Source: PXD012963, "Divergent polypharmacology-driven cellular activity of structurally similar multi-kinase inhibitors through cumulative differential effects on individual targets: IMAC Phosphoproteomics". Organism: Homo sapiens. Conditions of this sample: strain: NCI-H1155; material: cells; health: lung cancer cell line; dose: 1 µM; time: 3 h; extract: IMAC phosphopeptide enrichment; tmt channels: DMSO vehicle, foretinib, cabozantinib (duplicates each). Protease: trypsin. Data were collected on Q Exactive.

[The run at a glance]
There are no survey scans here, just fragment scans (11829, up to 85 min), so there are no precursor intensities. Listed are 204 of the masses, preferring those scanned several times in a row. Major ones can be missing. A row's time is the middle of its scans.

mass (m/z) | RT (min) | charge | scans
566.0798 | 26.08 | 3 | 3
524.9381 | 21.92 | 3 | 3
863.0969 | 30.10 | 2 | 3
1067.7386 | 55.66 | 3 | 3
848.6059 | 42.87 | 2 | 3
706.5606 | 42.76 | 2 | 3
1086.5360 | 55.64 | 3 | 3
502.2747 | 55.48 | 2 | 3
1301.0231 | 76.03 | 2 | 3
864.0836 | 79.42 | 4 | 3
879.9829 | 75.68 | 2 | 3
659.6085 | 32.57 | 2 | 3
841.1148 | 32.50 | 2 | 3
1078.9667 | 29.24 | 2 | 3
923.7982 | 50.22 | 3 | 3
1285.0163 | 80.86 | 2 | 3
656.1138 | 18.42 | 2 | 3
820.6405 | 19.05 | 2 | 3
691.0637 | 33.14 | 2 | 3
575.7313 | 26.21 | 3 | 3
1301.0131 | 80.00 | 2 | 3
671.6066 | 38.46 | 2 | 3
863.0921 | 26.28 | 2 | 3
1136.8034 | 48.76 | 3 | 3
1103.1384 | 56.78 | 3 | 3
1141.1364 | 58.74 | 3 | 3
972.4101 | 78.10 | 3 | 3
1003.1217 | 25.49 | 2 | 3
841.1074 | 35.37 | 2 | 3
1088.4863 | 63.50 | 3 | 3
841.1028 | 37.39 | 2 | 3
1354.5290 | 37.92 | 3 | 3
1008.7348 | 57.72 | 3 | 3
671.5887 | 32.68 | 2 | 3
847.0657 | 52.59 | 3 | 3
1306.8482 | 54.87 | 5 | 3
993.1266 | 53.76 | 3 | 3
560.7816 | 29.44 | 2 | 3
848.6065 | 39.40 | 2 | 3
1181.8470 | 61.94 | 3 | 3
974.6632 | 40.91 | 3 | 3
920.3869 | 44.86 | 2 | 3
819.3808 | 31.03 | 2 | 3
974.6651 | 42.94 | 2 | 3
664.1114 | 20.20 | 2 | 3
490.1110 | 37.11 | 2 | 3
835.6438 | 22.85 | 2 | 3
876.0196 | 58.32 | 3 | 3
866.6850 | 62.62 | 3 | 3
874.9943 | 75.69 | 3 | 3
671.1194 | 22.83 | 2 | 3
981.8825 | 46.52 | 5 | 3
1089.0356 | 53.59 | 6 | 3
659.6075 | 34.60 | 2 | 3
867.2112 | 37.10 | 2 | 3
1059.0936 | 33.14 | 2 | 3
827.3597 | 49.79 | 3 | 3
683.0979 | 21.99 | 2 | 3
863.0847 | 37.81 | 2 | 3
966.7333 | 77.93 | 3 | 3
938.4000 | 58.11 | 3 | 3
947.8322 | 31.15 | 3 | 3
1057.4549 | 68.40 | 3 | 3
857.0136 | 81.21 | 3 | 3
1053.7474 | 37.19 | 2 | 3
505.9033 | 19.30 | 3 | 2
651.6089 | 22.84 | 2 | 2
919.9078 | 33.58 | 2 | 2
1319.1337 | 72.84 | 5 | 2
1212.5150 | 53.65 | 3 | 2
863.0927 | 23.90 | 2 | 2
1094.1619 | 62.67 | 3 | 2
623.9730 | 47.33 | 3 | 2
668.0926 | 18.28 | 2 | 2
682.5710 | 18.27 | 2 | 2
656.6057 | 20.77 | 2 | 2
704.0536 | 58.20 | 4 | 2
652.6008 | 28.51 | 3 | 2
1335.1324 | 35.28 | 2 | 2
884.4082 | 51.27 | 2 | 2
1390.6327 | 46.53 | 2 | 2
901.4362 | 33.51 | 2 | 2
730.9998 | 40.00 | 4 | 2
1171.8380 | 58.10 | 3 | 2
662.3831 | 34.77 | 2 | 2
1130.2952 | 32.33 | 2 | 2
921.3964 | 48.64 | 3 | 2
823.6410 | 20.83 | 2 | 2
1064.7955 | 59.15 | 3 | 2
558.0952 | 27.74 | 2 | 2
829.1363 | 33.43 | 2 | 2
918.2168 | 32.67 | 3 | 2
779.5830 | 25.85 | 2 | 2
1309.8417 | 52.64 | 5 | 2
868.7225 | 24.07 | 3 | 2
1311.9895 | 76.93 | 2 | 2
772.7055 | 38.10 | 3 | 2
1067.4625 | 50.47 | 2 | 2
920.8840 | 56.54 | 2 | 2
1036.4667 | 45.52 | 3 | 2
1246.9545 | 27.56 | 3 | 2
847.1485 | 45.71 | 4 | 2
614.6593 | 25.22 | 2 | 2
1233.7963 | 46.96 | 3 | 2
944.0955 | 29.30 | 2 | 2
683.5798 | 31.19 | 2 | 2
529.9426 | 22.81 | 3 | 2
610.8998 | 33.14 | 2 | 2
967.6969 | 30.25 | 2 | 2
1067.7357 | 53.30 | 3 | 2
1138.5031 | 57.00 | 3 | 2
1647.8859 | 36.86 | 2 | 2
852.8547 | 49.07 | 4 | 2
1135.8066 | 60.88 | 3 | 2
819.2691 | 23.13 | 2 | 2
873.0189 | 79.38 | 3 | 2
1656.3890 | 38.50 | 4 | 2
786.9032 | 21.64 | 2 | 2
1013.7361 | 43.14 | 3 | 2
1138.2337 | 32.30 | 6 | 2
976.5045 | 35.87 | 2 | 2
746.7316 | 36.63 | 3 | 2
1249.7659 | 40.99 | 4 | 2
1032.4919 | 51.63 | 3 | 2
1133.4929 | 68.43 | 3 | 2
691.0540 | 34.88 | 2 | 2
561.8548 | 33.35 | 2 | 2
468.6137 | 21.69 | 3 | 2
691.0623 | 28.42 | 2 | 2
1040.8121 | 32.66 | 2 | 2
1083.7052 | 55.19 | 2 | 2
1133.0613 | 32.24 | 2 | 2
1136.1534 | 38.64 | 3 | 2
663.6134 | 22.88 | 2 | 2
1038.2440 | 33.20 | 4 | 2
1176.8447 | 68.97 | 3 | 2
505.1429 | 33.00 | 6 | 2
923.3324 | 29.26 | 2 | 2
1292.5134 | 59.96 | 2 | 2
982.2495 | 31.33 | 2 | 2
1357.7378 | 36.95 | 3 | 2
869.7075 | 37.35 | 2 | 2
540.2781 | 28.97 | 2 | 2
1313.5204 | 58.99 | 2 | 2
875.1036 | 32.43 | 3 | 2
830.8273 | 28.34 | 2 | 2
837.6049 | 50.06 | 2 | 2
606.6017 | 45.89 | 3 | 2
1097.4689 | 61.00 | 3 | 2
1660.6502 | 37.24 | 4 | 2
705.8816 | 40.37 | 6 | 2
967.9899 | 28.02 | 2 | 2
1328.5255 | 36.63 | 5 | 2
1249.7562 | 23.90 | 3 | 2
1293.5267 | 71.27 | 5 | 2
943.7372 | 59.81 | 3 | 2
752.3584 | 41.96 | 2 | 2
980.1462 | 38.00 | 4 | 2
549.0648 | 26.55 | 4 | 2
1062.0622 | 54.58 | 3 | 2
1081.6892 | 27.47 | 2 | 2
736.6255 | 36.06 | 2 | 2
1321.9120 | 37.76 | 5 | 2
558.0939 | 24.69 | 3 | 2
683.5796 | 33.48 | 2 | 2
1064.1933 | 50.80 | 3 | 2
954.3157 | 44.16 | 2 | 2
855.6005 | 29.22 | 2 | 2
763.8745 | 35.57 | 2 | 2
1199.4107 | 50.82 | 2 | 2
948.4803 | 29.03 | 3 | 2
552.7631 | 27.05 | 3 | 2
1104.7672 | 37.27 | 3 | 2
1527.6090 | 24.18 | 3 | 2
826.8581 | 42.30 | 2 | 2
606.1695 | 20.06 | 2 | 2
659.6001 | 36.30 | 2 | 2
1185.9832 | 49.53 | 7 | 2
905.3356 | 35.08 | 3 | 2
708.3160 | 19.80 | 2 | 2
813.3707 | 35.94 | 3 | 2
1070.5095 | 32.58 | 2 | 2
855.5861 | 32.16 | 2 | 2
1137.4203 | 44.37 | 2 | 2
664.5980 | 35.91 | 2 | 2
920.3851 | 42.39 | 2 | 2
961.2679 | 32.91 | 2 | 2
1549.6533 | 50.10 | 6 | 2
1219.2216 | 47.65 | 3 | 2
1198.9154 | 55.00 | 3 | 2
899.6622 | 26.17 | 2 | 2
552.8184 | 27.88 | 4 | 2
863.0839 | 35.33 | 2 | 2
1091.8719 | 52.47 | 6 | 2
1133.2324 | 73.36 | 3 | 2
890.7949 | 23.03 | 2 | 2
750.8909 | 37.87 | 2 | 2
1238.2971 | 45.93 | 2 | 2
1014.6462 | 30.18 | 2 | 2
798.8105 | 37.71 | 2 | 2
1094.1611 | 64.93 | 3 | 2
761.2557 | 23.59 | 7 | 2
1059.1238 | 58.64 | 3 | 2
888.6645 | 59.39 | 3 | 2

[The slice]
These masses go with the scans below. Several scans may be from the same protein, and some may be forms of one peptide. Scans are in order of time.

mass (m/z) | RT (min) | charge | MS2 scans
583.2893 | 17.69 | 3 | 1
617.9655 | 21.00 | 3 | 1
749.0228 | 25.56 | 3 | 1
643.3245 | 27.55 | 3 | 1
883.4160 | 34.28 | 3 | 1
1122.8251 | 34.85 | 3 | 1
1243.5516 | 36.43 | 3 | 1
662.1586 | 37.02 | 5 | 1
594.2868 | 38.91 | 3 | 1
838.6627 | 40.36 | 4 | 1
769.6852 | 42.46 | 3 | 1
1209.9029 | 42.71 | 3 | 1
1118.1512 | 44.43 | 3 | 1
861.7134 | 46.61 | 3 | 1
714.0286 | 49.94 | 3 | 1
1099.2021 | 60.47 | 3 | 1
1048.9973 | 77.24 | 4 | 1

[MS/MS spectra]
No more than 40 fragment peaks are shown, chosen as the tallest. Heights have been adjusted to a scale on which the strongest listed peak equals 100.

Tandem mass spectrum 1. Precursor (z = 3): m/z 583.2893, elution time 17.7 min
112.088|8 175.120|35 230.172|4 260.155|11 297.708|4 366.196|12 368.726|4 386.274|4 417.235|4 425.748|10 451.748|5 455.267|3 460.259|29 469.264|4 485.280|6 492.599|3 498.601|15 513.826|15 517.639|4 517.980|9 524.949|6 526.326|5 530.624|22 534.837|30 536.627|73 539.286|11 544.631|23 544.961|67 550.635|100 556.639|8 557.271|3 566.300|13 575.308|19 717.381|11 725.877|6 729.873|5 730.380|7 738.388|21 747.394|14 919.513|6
Peptide matches:
- [+229.1629]-RVHNNS[+79.9663]PDTSRR	98%
Source protein: BUD13 homolog (BUD13, Q9BRD0)
Fragment assignments: 550.635: precursor-H3PO4+++, 175.120: y1+, 460.259: b6-H3PO4++, 738.388: b11-H3PO4++, 566.300: b8-H3PO4++, 366.196: y6++, 260.155: y4++, 425.748: b5++, 112.088: immonium R-NH3, 919.513: b6-H3PO4+, 230.172: tag ion, 368.726: b4++, 386.274: b1+, 417.235: b5-NH3++, 557.271: internal PDTSR

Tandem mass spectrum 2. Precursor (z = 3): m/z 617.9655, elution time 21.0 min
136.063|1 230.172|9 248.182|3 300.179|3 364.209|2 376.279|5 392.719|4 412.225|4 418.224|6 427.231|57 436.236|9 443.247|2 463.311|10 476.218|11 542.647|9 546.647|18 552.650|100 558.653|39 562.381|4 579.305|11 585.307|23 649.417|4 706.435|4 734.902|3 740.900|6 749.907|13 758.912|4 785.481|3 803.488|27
Peptide matches:
- [+229.1629]-GS[+79.9663]SRQGS[+79.9663]PGSVSK[+229.1629]	50%
- [+229.1629]-GSS[+79.9663]RQGS[+79.9663]PGSVSK[+229.1629]	45%
Localization is not certain.
Source protein: Insulin-like growth factor 2 mRNA-binding protein 3 (IGF2BP3, O00425)
Fragment assignments for the first candidate: 803.488: y6+, 585.307: precursor-H3PO4+++, 476.218: b7-H3PO4++, 463.311: y2+, 230.172: tag ion, 376.279: y1+, 562.381: y3+, 706.435: y5+, 392.719: b6-H3PO4++, 649.417: y4+, 300.179: b4-H3PO4++, 785.481: y6-H2O+, 364.209: b5-H3PO4++, 443.247: b3-H3PO4+

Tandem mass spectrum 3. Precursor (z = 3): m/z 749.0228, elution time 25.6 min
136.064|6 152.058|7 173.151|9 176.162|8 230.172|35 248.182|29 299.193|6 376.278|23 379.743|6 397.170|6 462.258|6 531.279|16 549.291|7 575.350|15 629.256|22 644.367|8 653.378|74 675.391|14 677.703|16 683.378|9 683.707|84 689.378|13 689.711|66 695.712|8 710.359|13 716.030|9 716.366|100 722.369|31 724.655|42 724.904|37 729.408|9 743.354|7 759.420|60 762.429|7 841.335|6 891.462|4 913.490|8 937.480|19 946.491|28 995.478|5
Peptide matches:
- [+229.1629]-S[+79.9663]YS[+79.9663]PDGK[+229.1629]ESPSDK[+229.1629] as its M+1 isotope	95%
Source protein: Matrin-3 (MATR3, P43243)
Fragment assignments: 716.366: precursor-H3PO4+++ isotope, 653.378: y8++, 759.420: y10++, 230.172: tag ion, 376.278: y1+, 629.256: b3-H3PO4+, 675.391: y4+, 716.030: precursor-H3PO4+++, 644.367: y8-H2O++, 762.429: y5+, 841.335: b5-H3PO4+, 397.170: b1+, 462.258: b2-H3PO4+, 891.462: y6+

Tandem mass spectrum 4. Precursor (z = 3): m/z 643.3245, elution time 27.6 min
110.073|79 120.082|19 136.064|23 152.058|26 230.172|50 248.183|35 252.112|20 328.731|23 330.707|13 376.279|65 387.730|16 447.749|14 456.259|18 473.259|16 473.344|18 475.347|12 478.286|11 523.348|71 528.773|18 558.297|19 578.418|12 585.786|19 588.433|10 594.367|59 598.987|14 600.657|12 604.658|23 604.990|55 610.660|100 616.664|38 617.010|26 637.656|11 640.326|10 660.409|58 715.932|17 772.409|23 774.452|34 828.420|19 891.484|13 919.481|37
Peptide matches:
- [+229.1629]-S[+79.9663]SSLEGFHNHFK[+229.1629]	35%
- [+229.1629]-SS[+79.9663]SLEGFHNHFK[+229.1629]	30%
- [+229.1629]-SSS[+79.9663]LEGFHNHFK[+229.1629]	30%
Localization is not certain.
Source protein: GRB2-associated-binding protein 1 (GAB1, Q13480)
Fragment assignments for the first candidate: 610.660: precursor-H3PO4+++, 110.073: immonium H, 523.348: y2+, 376.279: y1+, 660.409: y3+, 230.172: tag ion, 919.481: b7-H3PO4+, 774.452: y4+, 772.409: b6-H3PO4+, 252.112: internal HN, 120.082: immonium F, 528.773: b8-H3PO4++, 456.259: y5++, 473.259: b3-H3PO4+, 387.730: y4++, 447.749: y5-NH3++, 330.707: y3++, 637.656: precursor-NH3+++

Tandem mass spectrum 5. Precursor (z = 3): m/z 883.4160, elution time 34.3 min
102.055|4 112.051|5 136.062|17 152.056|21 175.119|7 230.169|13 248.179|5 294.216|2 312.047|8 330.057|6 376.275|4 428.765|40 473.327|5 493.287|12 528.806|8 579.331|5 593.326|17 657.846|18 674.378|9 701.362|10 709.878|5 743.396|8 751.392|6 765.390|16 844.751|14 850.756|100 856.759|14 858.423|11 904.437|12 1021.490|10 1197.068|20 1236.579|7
Peptide matches:
- [+229.1629]-K[+229.1629]GPDEAEESQYDS[+79.9663]GIESLR	90%
- [+229.1629]-K[+229.1629]GPDEAEESQYDSGIES[+79.9663]LR	5%
Localization is not certain.
Source protein: NF-kappa-B inhibitor epsilon (NFKBIE, O00221)
Fragment assignments for the first candidate: 850.756: precursor-H3PO4+++, 428.765: b4++, 657.846: b8++, 593.326: b7++, 765.390: b10++, 230.169: tag ion, 493.287: b5++, 904.437: b12++, 858.423: y8-H3PO4+, 1021.490: y9-H3PO4+, 701.362: b9++, 674.378: y6+, 528.806: b6++, 743.396: y7-H3PO4+, 175.119: y1+, 1236.579: y11-H3PO4+, 102.055: immonium E, 294.216: b1++

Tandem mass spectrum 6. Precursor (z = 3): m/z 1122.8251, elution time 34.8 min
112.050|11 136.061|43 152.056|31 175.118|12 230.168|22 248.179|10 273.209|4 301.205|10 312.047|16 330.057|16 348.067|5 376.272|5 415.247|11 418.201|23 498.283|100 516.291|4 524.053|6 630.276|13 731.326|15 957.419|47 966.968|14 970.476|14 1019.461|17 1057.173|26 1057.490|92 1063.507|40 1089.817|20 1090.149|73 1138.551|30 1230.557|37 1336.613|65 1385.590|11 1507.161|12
Peptide matches:
- [+229.1629]-ANT[+79.9663]PDS[+79.9663]DITEK[+229.1629]TEDSSVPETPDNER as its M+1 isotope	90%
Source protein: SWI/SNF-related matrix-associated actin-dependent regulator of chromatin subfamily A containing DEAD/H box 1 (SMARCAD1, Q9H4L7)
Fragment assignments: 498.283: b3-H3PO4+, 1090.149: precursor-H3PO4+++ isotope, 1336.613: y22-H3PO4++, 957.419: y8+, 1230.557: y11+, 1138.551: y18++, 418.201: y3+, 230.168: tag ion, 1089.817: precursor-H3PO4+++, 1019.461: b14-H3PO4++, 731.326: y6+, 966.968: y15++, 630.276: y5+, 175.118: y1+, 1385.590: y22++, 415.247: b2+, 301.205: b1+, 273.209: a1+

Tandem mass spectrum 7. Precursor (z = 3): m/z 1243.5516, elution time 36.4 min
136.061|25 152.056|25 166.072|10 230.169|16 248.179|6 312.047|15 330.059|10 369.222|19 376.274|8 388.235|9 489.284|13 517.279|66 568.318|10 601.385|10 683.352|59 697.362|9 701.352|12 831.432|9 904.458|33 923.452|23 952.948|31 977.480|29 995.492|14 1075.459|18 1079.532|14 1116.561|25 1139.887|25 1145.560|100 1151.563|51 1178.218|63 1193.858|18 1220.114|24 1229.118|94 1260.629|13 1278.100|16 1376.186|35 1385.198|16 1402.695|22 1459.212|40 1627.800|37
Peptide matches:
- [+229.1629]-GTEPS[+79.9663]PGGTPQPS[+79.9663]RPVS[+79.9663]PAGPPEGVPEEAQPPR	60%
- [+229.1629]-GTEPS[+79.9663]PGGT[+79.9663]PQPSRPVS[+79.9663]PAGPPEGVPEEAQPPR	15%
- [+229.1629]-GTEPSPGGT[+79.9663]PQPS[+79.9663]RPVS[+79.9663]PAGPPEGVPEEAQPPR	10%
Localization is not certain.
Source protein: B-cell CLL/lymphoma 7 protein family member C (BCL7C, Q8WUZ0)
Fragment assignments for the first candidate: 517.279: b3+, 683.352: b5-H3PO4+, 1627.800: y16+, 923.452: y8+, 1402.695: y13+, 369.222: y3+, 1075.459: b9-H2O+, 230.169: tag ion, 995.492: b9-H3PO4+, 1079.532: y10+, 489.284: a3+, 568.318: y5+, 697.362: y6+, 388.235: b2+

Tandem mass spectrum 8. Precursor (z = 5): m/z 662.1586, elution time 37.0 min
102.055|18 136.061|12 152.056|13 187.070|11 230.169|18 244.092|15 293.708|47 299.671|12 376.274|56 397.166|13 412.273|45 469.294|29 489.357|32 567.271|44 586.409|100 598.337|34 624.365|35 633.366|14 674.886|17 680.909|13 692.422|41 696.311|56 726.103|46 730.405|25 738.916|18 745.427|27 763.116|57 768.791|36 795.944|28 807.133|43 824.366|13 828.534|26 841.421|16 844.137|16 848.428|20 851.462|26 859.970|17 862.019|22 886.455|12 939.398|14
Peptide matches:
- [+229.1629]-S[+79.9663]LGEQDQM[+15.9949]TLRPPEK[+229.1629]VDLEPLK[+229.1629]	99%
Source protein: Nestin (NES, P48681)
Fragment assignments: 586.409: y3+, 376.274: y1+, 696.311: b4+, 293.708: y3++, 412.273: b2-H3PO4+, 567.271: b3+, 598.337: b4-H3PO4+, 489.357: y2+, 469.294: b3-H3PO4+, 828.534: y5+, 862.019: y11++, 102.055: immonium E, 230.169: tag ion, 841.421: b6-H3PO4+, 244.092: internal QD, 939.398: b6+, 397.166: b1+, 824.366: b5+, 187.070: internal GE

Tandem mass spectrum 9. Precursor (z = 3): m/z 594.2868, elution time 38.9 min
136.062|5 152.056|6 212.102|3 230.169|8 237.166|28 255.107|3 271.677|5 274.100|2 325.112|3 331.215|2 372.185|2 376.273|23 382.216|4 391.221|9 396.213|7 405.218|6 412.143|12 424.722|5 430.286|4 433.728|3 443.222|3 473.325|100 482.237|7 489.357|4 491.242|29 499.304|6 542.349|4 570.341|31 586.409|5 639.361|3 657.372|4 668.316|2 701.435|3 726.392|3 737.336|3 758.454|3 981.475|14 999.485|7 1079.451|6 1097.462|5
Peptide matches:
- [+229.1629]-TVS[+79.9663]ASS[+79.9663]TGDLPK[+229.1629]	65%
- [+229.1629]-TVS[+79.9663]ASST[+79.9663]GDLPK[+229.1629]	25%
- [+229.1629]-TVS[+79.9663]AS[+79.9663]STGDLPK[+229.1629]	5%
Localization is not certain.
Source protein: SRSF protein kinase 2 (SRPK2, P78362)
Fragment assignments for the first candidate: 473.325: y2+, 570.341: b4-H3PO4+, 237.166: y2++, 376.273: y1+, 230.169: tag ion, 499.304: b3-H3PO4+, 586.409: y3+, 1097.462: b9-H3PO4+, 430.286: b2+, 657.372: b5-H3PO4+, 737.336: b5-H2O+, 701.435: y4+, 758.454: y5+, 331.215: b1+, 668.316: b4+, 274.100: internal TGD

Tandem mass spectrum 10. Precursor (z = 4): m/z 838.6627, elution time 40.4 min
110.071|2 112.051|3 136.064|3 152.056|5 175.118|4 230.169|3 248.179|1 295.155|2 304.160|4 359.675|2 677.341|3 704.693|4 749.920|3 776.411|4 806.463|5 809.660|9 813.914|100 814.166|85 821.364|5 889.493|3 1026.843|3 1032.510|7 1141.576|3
Peptide matches:
- [+229.1629]-GFENVIHDK[+229.1629]LPLQES[+79.9663]EEEEREER as its M+1 isotope	90%
Source protein: Nuclear autoantigen Sp-100 (SP100, P23497)
Fragment assignments: 813.914: precursor-H3PO4++++, 814.166: precursor-H3PO4++++ isotope, 821.364: y13-H3PO4++, 806.463: b10++, 304.160: y2+, 776.411: b5+, 175.118: y1+, 1141.576: b8+, 230.169: tag ion, 749.920: b9++, 889.493: b6+, 677.341: b4+, 359.675: y5++, 110.071: immonium H, 295.155: y4++

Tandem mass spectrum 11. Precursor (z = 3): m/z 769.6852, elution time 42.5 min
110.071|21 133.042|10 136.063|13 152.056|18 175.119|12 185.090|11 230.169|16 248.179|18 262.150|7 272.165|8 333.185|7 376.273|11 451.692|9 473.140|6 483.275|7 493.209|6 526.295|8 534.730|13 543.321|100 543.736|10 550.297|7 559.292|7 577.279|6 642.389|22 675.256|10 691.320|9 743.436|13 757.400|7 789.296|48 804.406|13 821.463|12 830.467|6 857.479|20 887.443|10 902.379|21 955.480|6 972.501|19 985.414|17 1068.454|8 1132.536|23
Peptide matches:
- [+229.1629]-S[+79.9663]YDNLTTAC[+57.0215]DNTVPLASR	99%
Source protein: Phosphatidylinositol-3,5-bisphosphate 3-phosphatase MTMR3 (MTMR3, Q13615)
Fragment assignments: 543.321: y5+, 789.296: b4+, 1132.536: y10+, 642.389: y6+, 902.379: b5+, 857.479: y8+, 972.501: y9+, 985.414: b6-H2O+, 230.169: tag ion, 743.436: y7+, 804.406: b5-H3PO4+, 175.119: y1+, 675.256: b3+, 133.042: immonium C(cam), 691.320: b4-H3PO4+, 526.295: y5-NH3+, 272.165: y5++, 262.150: y2+, 333.185: y3+, 577.279: b3-H3PO4+, 955.480: y9-NH3+

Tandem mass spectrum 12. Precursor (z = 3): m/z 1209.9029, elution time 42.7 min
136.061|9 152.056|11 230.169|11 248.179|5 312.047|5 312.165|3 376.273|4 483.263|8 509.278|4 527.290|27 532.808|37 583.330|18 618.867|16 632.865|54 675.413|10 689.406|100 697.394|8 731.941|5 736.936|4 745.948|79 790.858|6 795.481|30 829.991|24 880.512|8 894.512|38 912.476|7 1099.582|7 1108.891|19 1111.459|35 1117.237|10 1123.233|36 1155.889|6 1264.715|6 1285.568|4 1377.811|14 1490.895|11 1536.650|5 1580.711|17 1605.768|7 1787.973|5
Peptide matches:
- [+229.1629]-TFNK[+229.1629]DTVIIVS[+79.9663]EPSEDEES[+79.9663]QGLPTM[+15.9949]AR	55%
- [+229.1629]-TFNK[+229.1629]DTVIIVS[+79.9663]EPSEDEESQGLPT[+79.9663]M[+15.9949]AR	25%
- [+229.1629]-TFNK[+229.1629]DTVIIVS[+79.9663]EPS[+79.9663]EDEESQGLPTM[+15.9949]AR	5%
Localization is not certain.
Source protein: SWI/SNF-related matrix-associated actin-dependent regulator of chromatin subfamily A containing DEAD/H box 1 (SMARCAD1, Q9H4L7)
Fragment assignments for the first candidate: 689.406: b8++, 745.948: b9++, 632.865: b7++, 894.512: b12-H3PO4++, 532.808: b5++, 795.481: b10++, 527.290: y5-CH4SO+, 829.991: b11-H3PO4++, 583.330: b6++, 1377.811: b8+, 230.169: tag ion, 1490.895: b9+, 697.394: y7-CH4SO+, 1264.715: b7+, 736.936: b9-H2O++

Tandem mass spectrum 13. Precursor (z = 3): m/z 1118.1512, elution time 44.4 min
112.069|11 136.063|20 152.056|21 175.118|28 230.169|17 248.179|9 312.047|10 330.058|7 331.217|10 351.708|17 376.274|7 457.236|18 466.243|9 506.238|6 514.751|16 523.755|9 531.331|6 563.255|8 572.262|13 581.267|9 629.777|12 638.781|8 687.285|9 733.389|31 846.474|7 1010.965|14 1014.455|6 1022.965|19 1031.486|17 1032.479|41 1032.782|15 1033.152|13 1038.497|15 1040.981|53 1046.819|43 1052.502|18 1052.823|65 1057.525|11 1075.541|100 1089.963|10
Peptide matches:
- [+229.1629]-TSLSDLNDPIILS[+79.9663]S[+79.9663]DDDDDNDRTNRR as its M+1 isotope	65%
- [+229.1629]-TSLSDLNDPIILS[+79.9663]SDDDDDNDRT[+79.9663]NRR as its M+1 isotope	10%
- [+229.1629]-TSLSDLNDPIILSS[+79.9663]DDDDDNDRT[+79.9663]NRR as its M+1 isotope	10%
Localization is not certain.
Source protein: Sentrin-specific protease 6 (SENP6, Q9GZR1)
Fragment assignments for the first candidate: 1075.541: b8+, 733.389: b5+, 175.118: y1+, 457.236: y7-H2O++, 230.169: tag ion, 351.708: y5++, 514.751: y8-H2O++, 572.262: y9-H2O++, 629.777: y10-H2O++, 1057.525: b8-H2O+, 1089.963: y18-H3PO4++, 331.217: b1+, 581.267: y9++, 687.285: y11-H2O++, 466.243: y7++, 523.755: y8++, 638.781: y10++, 846.474: b6+, 531.331: b3+

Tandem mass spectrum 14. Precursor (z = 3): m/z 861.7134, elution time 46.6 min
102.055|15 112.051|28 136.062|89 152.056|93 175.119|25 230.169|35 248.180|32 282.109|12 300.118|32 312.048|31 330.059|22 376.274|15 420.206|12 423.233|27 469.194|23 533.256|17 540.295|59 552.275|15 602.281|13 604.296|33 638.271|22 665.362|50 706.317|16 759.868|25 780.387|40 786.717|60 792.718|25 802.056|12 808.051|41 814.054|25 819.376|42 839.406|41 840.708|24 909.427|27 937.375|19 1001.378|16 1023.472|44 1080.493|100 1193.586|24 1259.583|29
Peptide matches:
- [+229.1629]-SM[+15.9949]S[+79.9663]APSDLEM[+15.9949]IGNEDLEFTR	70%
- [+229.1629]-S[+79.9663]M[+15.9949]SAPSDLEM[+15.9949]IGNEDLEFTR	20%
- [+229.1629]-SM[+15.9949]SAPS[+79.9663]DLEM[+15.9949]IGNEDLEFTR	10%
Localization is not certain.
Source protein: Probable E3 ubiquitin-protein ligase HECTD4 (HECTD4, Q9Y4D8)
Fragment assignments for the first candidate: 1080.493: y9+, 665.362: y5+, 1023.472: y8+, 780.387: y6+, 230.169: tag ion, 604.296: b4-H3PO4+, 300.118: internal PSD, 909.427: y7+, 423.233: y3+, 175.119: y1+, 1193.586: y10+, 638.271: b4-CH4SO+, 533.256: b3-H3PO4+, 1001.378: b7+, 552.275: y4+, 102.055: immonium E, 282.109: internal PSD-H2O

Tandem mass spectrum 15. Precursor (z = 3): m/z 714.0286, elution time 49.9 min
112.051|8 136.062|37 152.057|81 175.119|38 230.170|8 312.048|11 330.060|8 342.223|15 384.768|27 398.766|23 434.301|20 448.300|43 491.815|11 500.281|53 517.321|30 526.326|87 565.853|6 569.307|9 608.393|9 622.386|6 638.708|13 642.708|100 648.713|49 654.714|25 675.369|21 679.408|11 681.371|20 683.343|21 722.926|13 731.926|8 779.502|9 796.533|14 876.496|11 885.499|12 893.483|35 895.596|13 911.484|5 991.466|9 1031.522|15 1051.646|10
Peptide matches:
- [+229.1629]-RIPSIVSS[+79.9663]PLNS[+79.9663]PLDR	98%
Source protein: Nuclear pore complex protein Nup153 (NUP153, P49790)
Fragment assignments: 526.326: b8-H3PO4++, 500.281: y4+, 448.300: b6++, 175.119: y1+, 893.483: y8-H3PO4+, 398.766: b5++, 683.343: y6-H3PO4+, 681.371: precursor-H3PO4+++, 342.223: b4++, 796.533: b5+, 895.596: b6+, 491.815: b7++, 1051.646: b8-H3PO4+, 779.502: b5-NH3+, 991.466: y8+, 569.307: y5-H3PO4+, 230.170: tag ion

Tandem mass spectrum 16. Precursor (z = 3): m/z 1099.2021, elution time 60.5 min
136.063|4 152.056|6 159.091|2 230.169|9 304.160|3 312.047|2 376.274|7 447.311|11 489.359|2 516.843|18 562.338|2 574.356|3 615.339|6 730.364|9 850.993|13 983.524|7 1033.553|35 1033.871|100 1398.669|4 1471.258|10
Peptide matches:
- [+229.1629]-RNDDIS[+79.9663]ELEDLS[+79.9663]ELEDLK[+229.1629]DAK[+229.1629] as its M+1 isotope	90%
Source protein: SWI/SNF-related matrix-associated actin-dependent regulator of chromatin subfamily A containing DEAD/H box 1 (SMARCAD1, Q9H4L7)
Fragment assignments: 516.843: y5++, 850.993: y11-H3PO4++, 447.311: y2+, 230.169: tag ion, 730.364: b4+, 376.274: y1+, 615.339: b3+, 1398.669: b10-H3PO4+, 574.356: y6++, 562.338: y3+

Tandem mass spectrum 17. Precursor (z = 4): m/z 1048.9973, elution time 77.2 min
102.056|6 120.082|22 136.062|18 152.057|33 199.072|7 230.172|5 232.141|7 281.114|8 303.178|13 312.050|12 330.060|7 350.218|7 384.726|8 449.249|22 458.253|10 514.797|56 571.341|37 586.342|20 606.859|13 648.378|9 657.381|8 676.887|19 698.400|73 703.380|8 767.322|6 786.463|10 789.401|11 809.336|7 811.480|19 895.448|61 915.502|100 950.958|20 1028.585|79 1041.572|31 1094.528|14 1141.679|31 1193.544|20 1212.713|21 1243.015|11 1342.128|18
Peptide matches:
- [+229.1629]-LQDISELLATGAGLS[+79.9663]ES[+79.9663]EAEPDGDHNITELPQAVAGR	60%
- [+229.1629]-LQDISELLAT[+79.9663]GAGLSES[+79.9663]EAEPDGDHNITELPQAVAGR	20%
- [+229.1629]-LQDISELLAT[+79.9663]GAGLS[+79.9663]ESEAEPDGDHNITELPQAVAGR	10%
Localization is not certain.
Source protein: Suppressor of SWI4 1 homolog (PPAN, Q9NQ55)
Fragment assignments for the first candidate: 915.502: b6+, 1028.585: b7+, 698.400: y7+, 895.448: y17++, 1041.572: y10+, 1141.679: b8+, 1212.713: b9+, 586.342: b3+, 950.958: y18-H2O++, 811.480: y8+, 1094.528: y21-H3PO4++, 303.178: y3+, 789.401: y15++, 786.463: b5+, 703.380: y13++, 232.141: y2+, 102.056: immonium E, 230.172: tag ion

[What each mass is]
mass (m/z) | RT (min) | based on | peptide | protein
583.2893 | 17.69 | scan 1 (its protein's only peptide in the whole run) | [+229.1629]-RVHNNS[+79.9663]PDTSRR | BUD13 (rests on one peptide)
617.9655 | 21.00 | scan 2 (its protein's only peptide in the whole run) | [+229.1629]-GS[+79.9663]SRQGS[+79.9663]PGSVSK[+229.1629] (site uncertain) | IGF2BP3 (rests on one peptide)
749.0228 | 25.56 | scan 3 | [+229.1629]-S[+79.9663]YS[+79.9663]PDGK[+229.1629]ESPSDK[+229.1629] as its M+1 isotope | MATR3
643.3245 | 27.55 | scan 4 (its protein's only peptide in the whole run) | [+229.1629]-S[+79.9663]SSLEGFHNHFK[+229.1629] (site uncertain) | GAB1 (rests on one peptide)
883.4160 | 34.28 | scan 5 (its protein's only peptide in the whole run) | [+229.1629]-K[+229.1629]GPDEAEESQYDS[+79.9663]GIESLR (site uncertain) | NFKBIE (rests on one peptide)
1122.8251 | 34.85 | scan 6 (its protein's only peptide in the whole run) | [+229.1629]-ANT[+79.9663]PDS[+79.9663]DITEK[+229.1629]TEDSSVPETPDNER as its M+1 isotope | SMARCAD1 (rests on one peptide)
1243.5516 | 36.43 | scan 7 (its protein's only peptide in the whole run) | [+229.1629]-GTEPS[+79.9663]PGGTPQPS[+79.9663]RPVS[+79.9663]PAGPPEGVPEEAQPPR (site uncertain) | BCL7C (rests on one peptide)
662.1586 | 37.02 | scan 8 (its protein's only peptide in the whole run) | [+229.1629]-S[+79.9663]LGEQDQM[+15.9949]TLRPPEK[+229.1629]VDLEPLK[+229.1629] | NES (rests on one peptide)
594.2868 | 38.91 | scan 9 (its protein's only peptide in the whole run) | [+229.1629]-TVS[+79.9663]ASS[+79.9663]TGDLPK[+229.1629] (site uncertain) | SRPK2 (rests on one peptide)
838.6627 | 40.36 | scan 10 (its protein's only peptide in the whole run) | [+229.1629]-GFENVIHDK[+229.1629]LPLQES[+79.9663]EEEEREER as its M+1 isotope | SP100 (rests on one peptide)
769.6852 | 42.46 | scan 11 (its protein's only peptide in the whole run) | [+229.1629]-S[+79.9663]YDNLTTAC[+57.0215]DNTVPLASR | MTMR3 (rests on one peptide)
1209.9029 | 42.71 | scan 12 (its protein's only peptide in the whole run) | [+229.1629]-TFNK[+229.1629]DTVIIVS[+79.9663]EPSEDEES[+79.9663]QGLPTM[+15.9949]AR (site uncertain) | SMARCAD1 (rests on one peptide)
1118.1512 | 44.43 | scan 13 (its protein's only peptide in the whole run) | [+229.1629]-TSLSDLNDPIILS[+79.9663]S[+79.9663]DDDDDNDRTNRR as its M+1 isotope (site uncertain) | SENP6 (rests on one peptide)
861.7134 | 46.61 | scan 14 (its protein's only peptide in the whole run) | [+229.1629]-SM[+15.9949]S[+79.9663]APSDLEM[+15.9949]IGNEDLEFTR (site uncertain) | HECTD4 (rests on one peptide)
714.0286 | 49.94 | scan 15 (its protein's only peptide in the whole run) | [+229.1629]-RIPSIVSS[+79.9663]PLNS[+79.9663]PLDR | NUP153 (rests on one peptide)
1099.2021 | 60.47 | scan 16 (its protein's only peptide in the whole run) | [+229.1629]-RNDDIS[+79.9663]ELEDLS[+79.9663]ELEDLK[+229.1629]DAK[+229.1629] as its M+1 isotope | SMARCAD1 (rests on one peptide)
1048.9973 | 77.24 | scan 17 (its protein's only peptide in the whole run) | [+229.1629]-LQDISELLATGAGLS[+79.9663]ES[+79.9663]EAEPDGDHNITELPQAVAGR (site uncertain) | PPAN (rests on one peptide)

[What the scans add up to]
- Scans 6, 12 and 16: 3 peptides of SWI/SNF-related matrix-associated actin-dependent regulator of chromatin subfamily A containing DEAD/H box 1 (SMARCAD1, Q9H4L7). These scans cover residues 52-76 and 114-161 of its 1026 residues.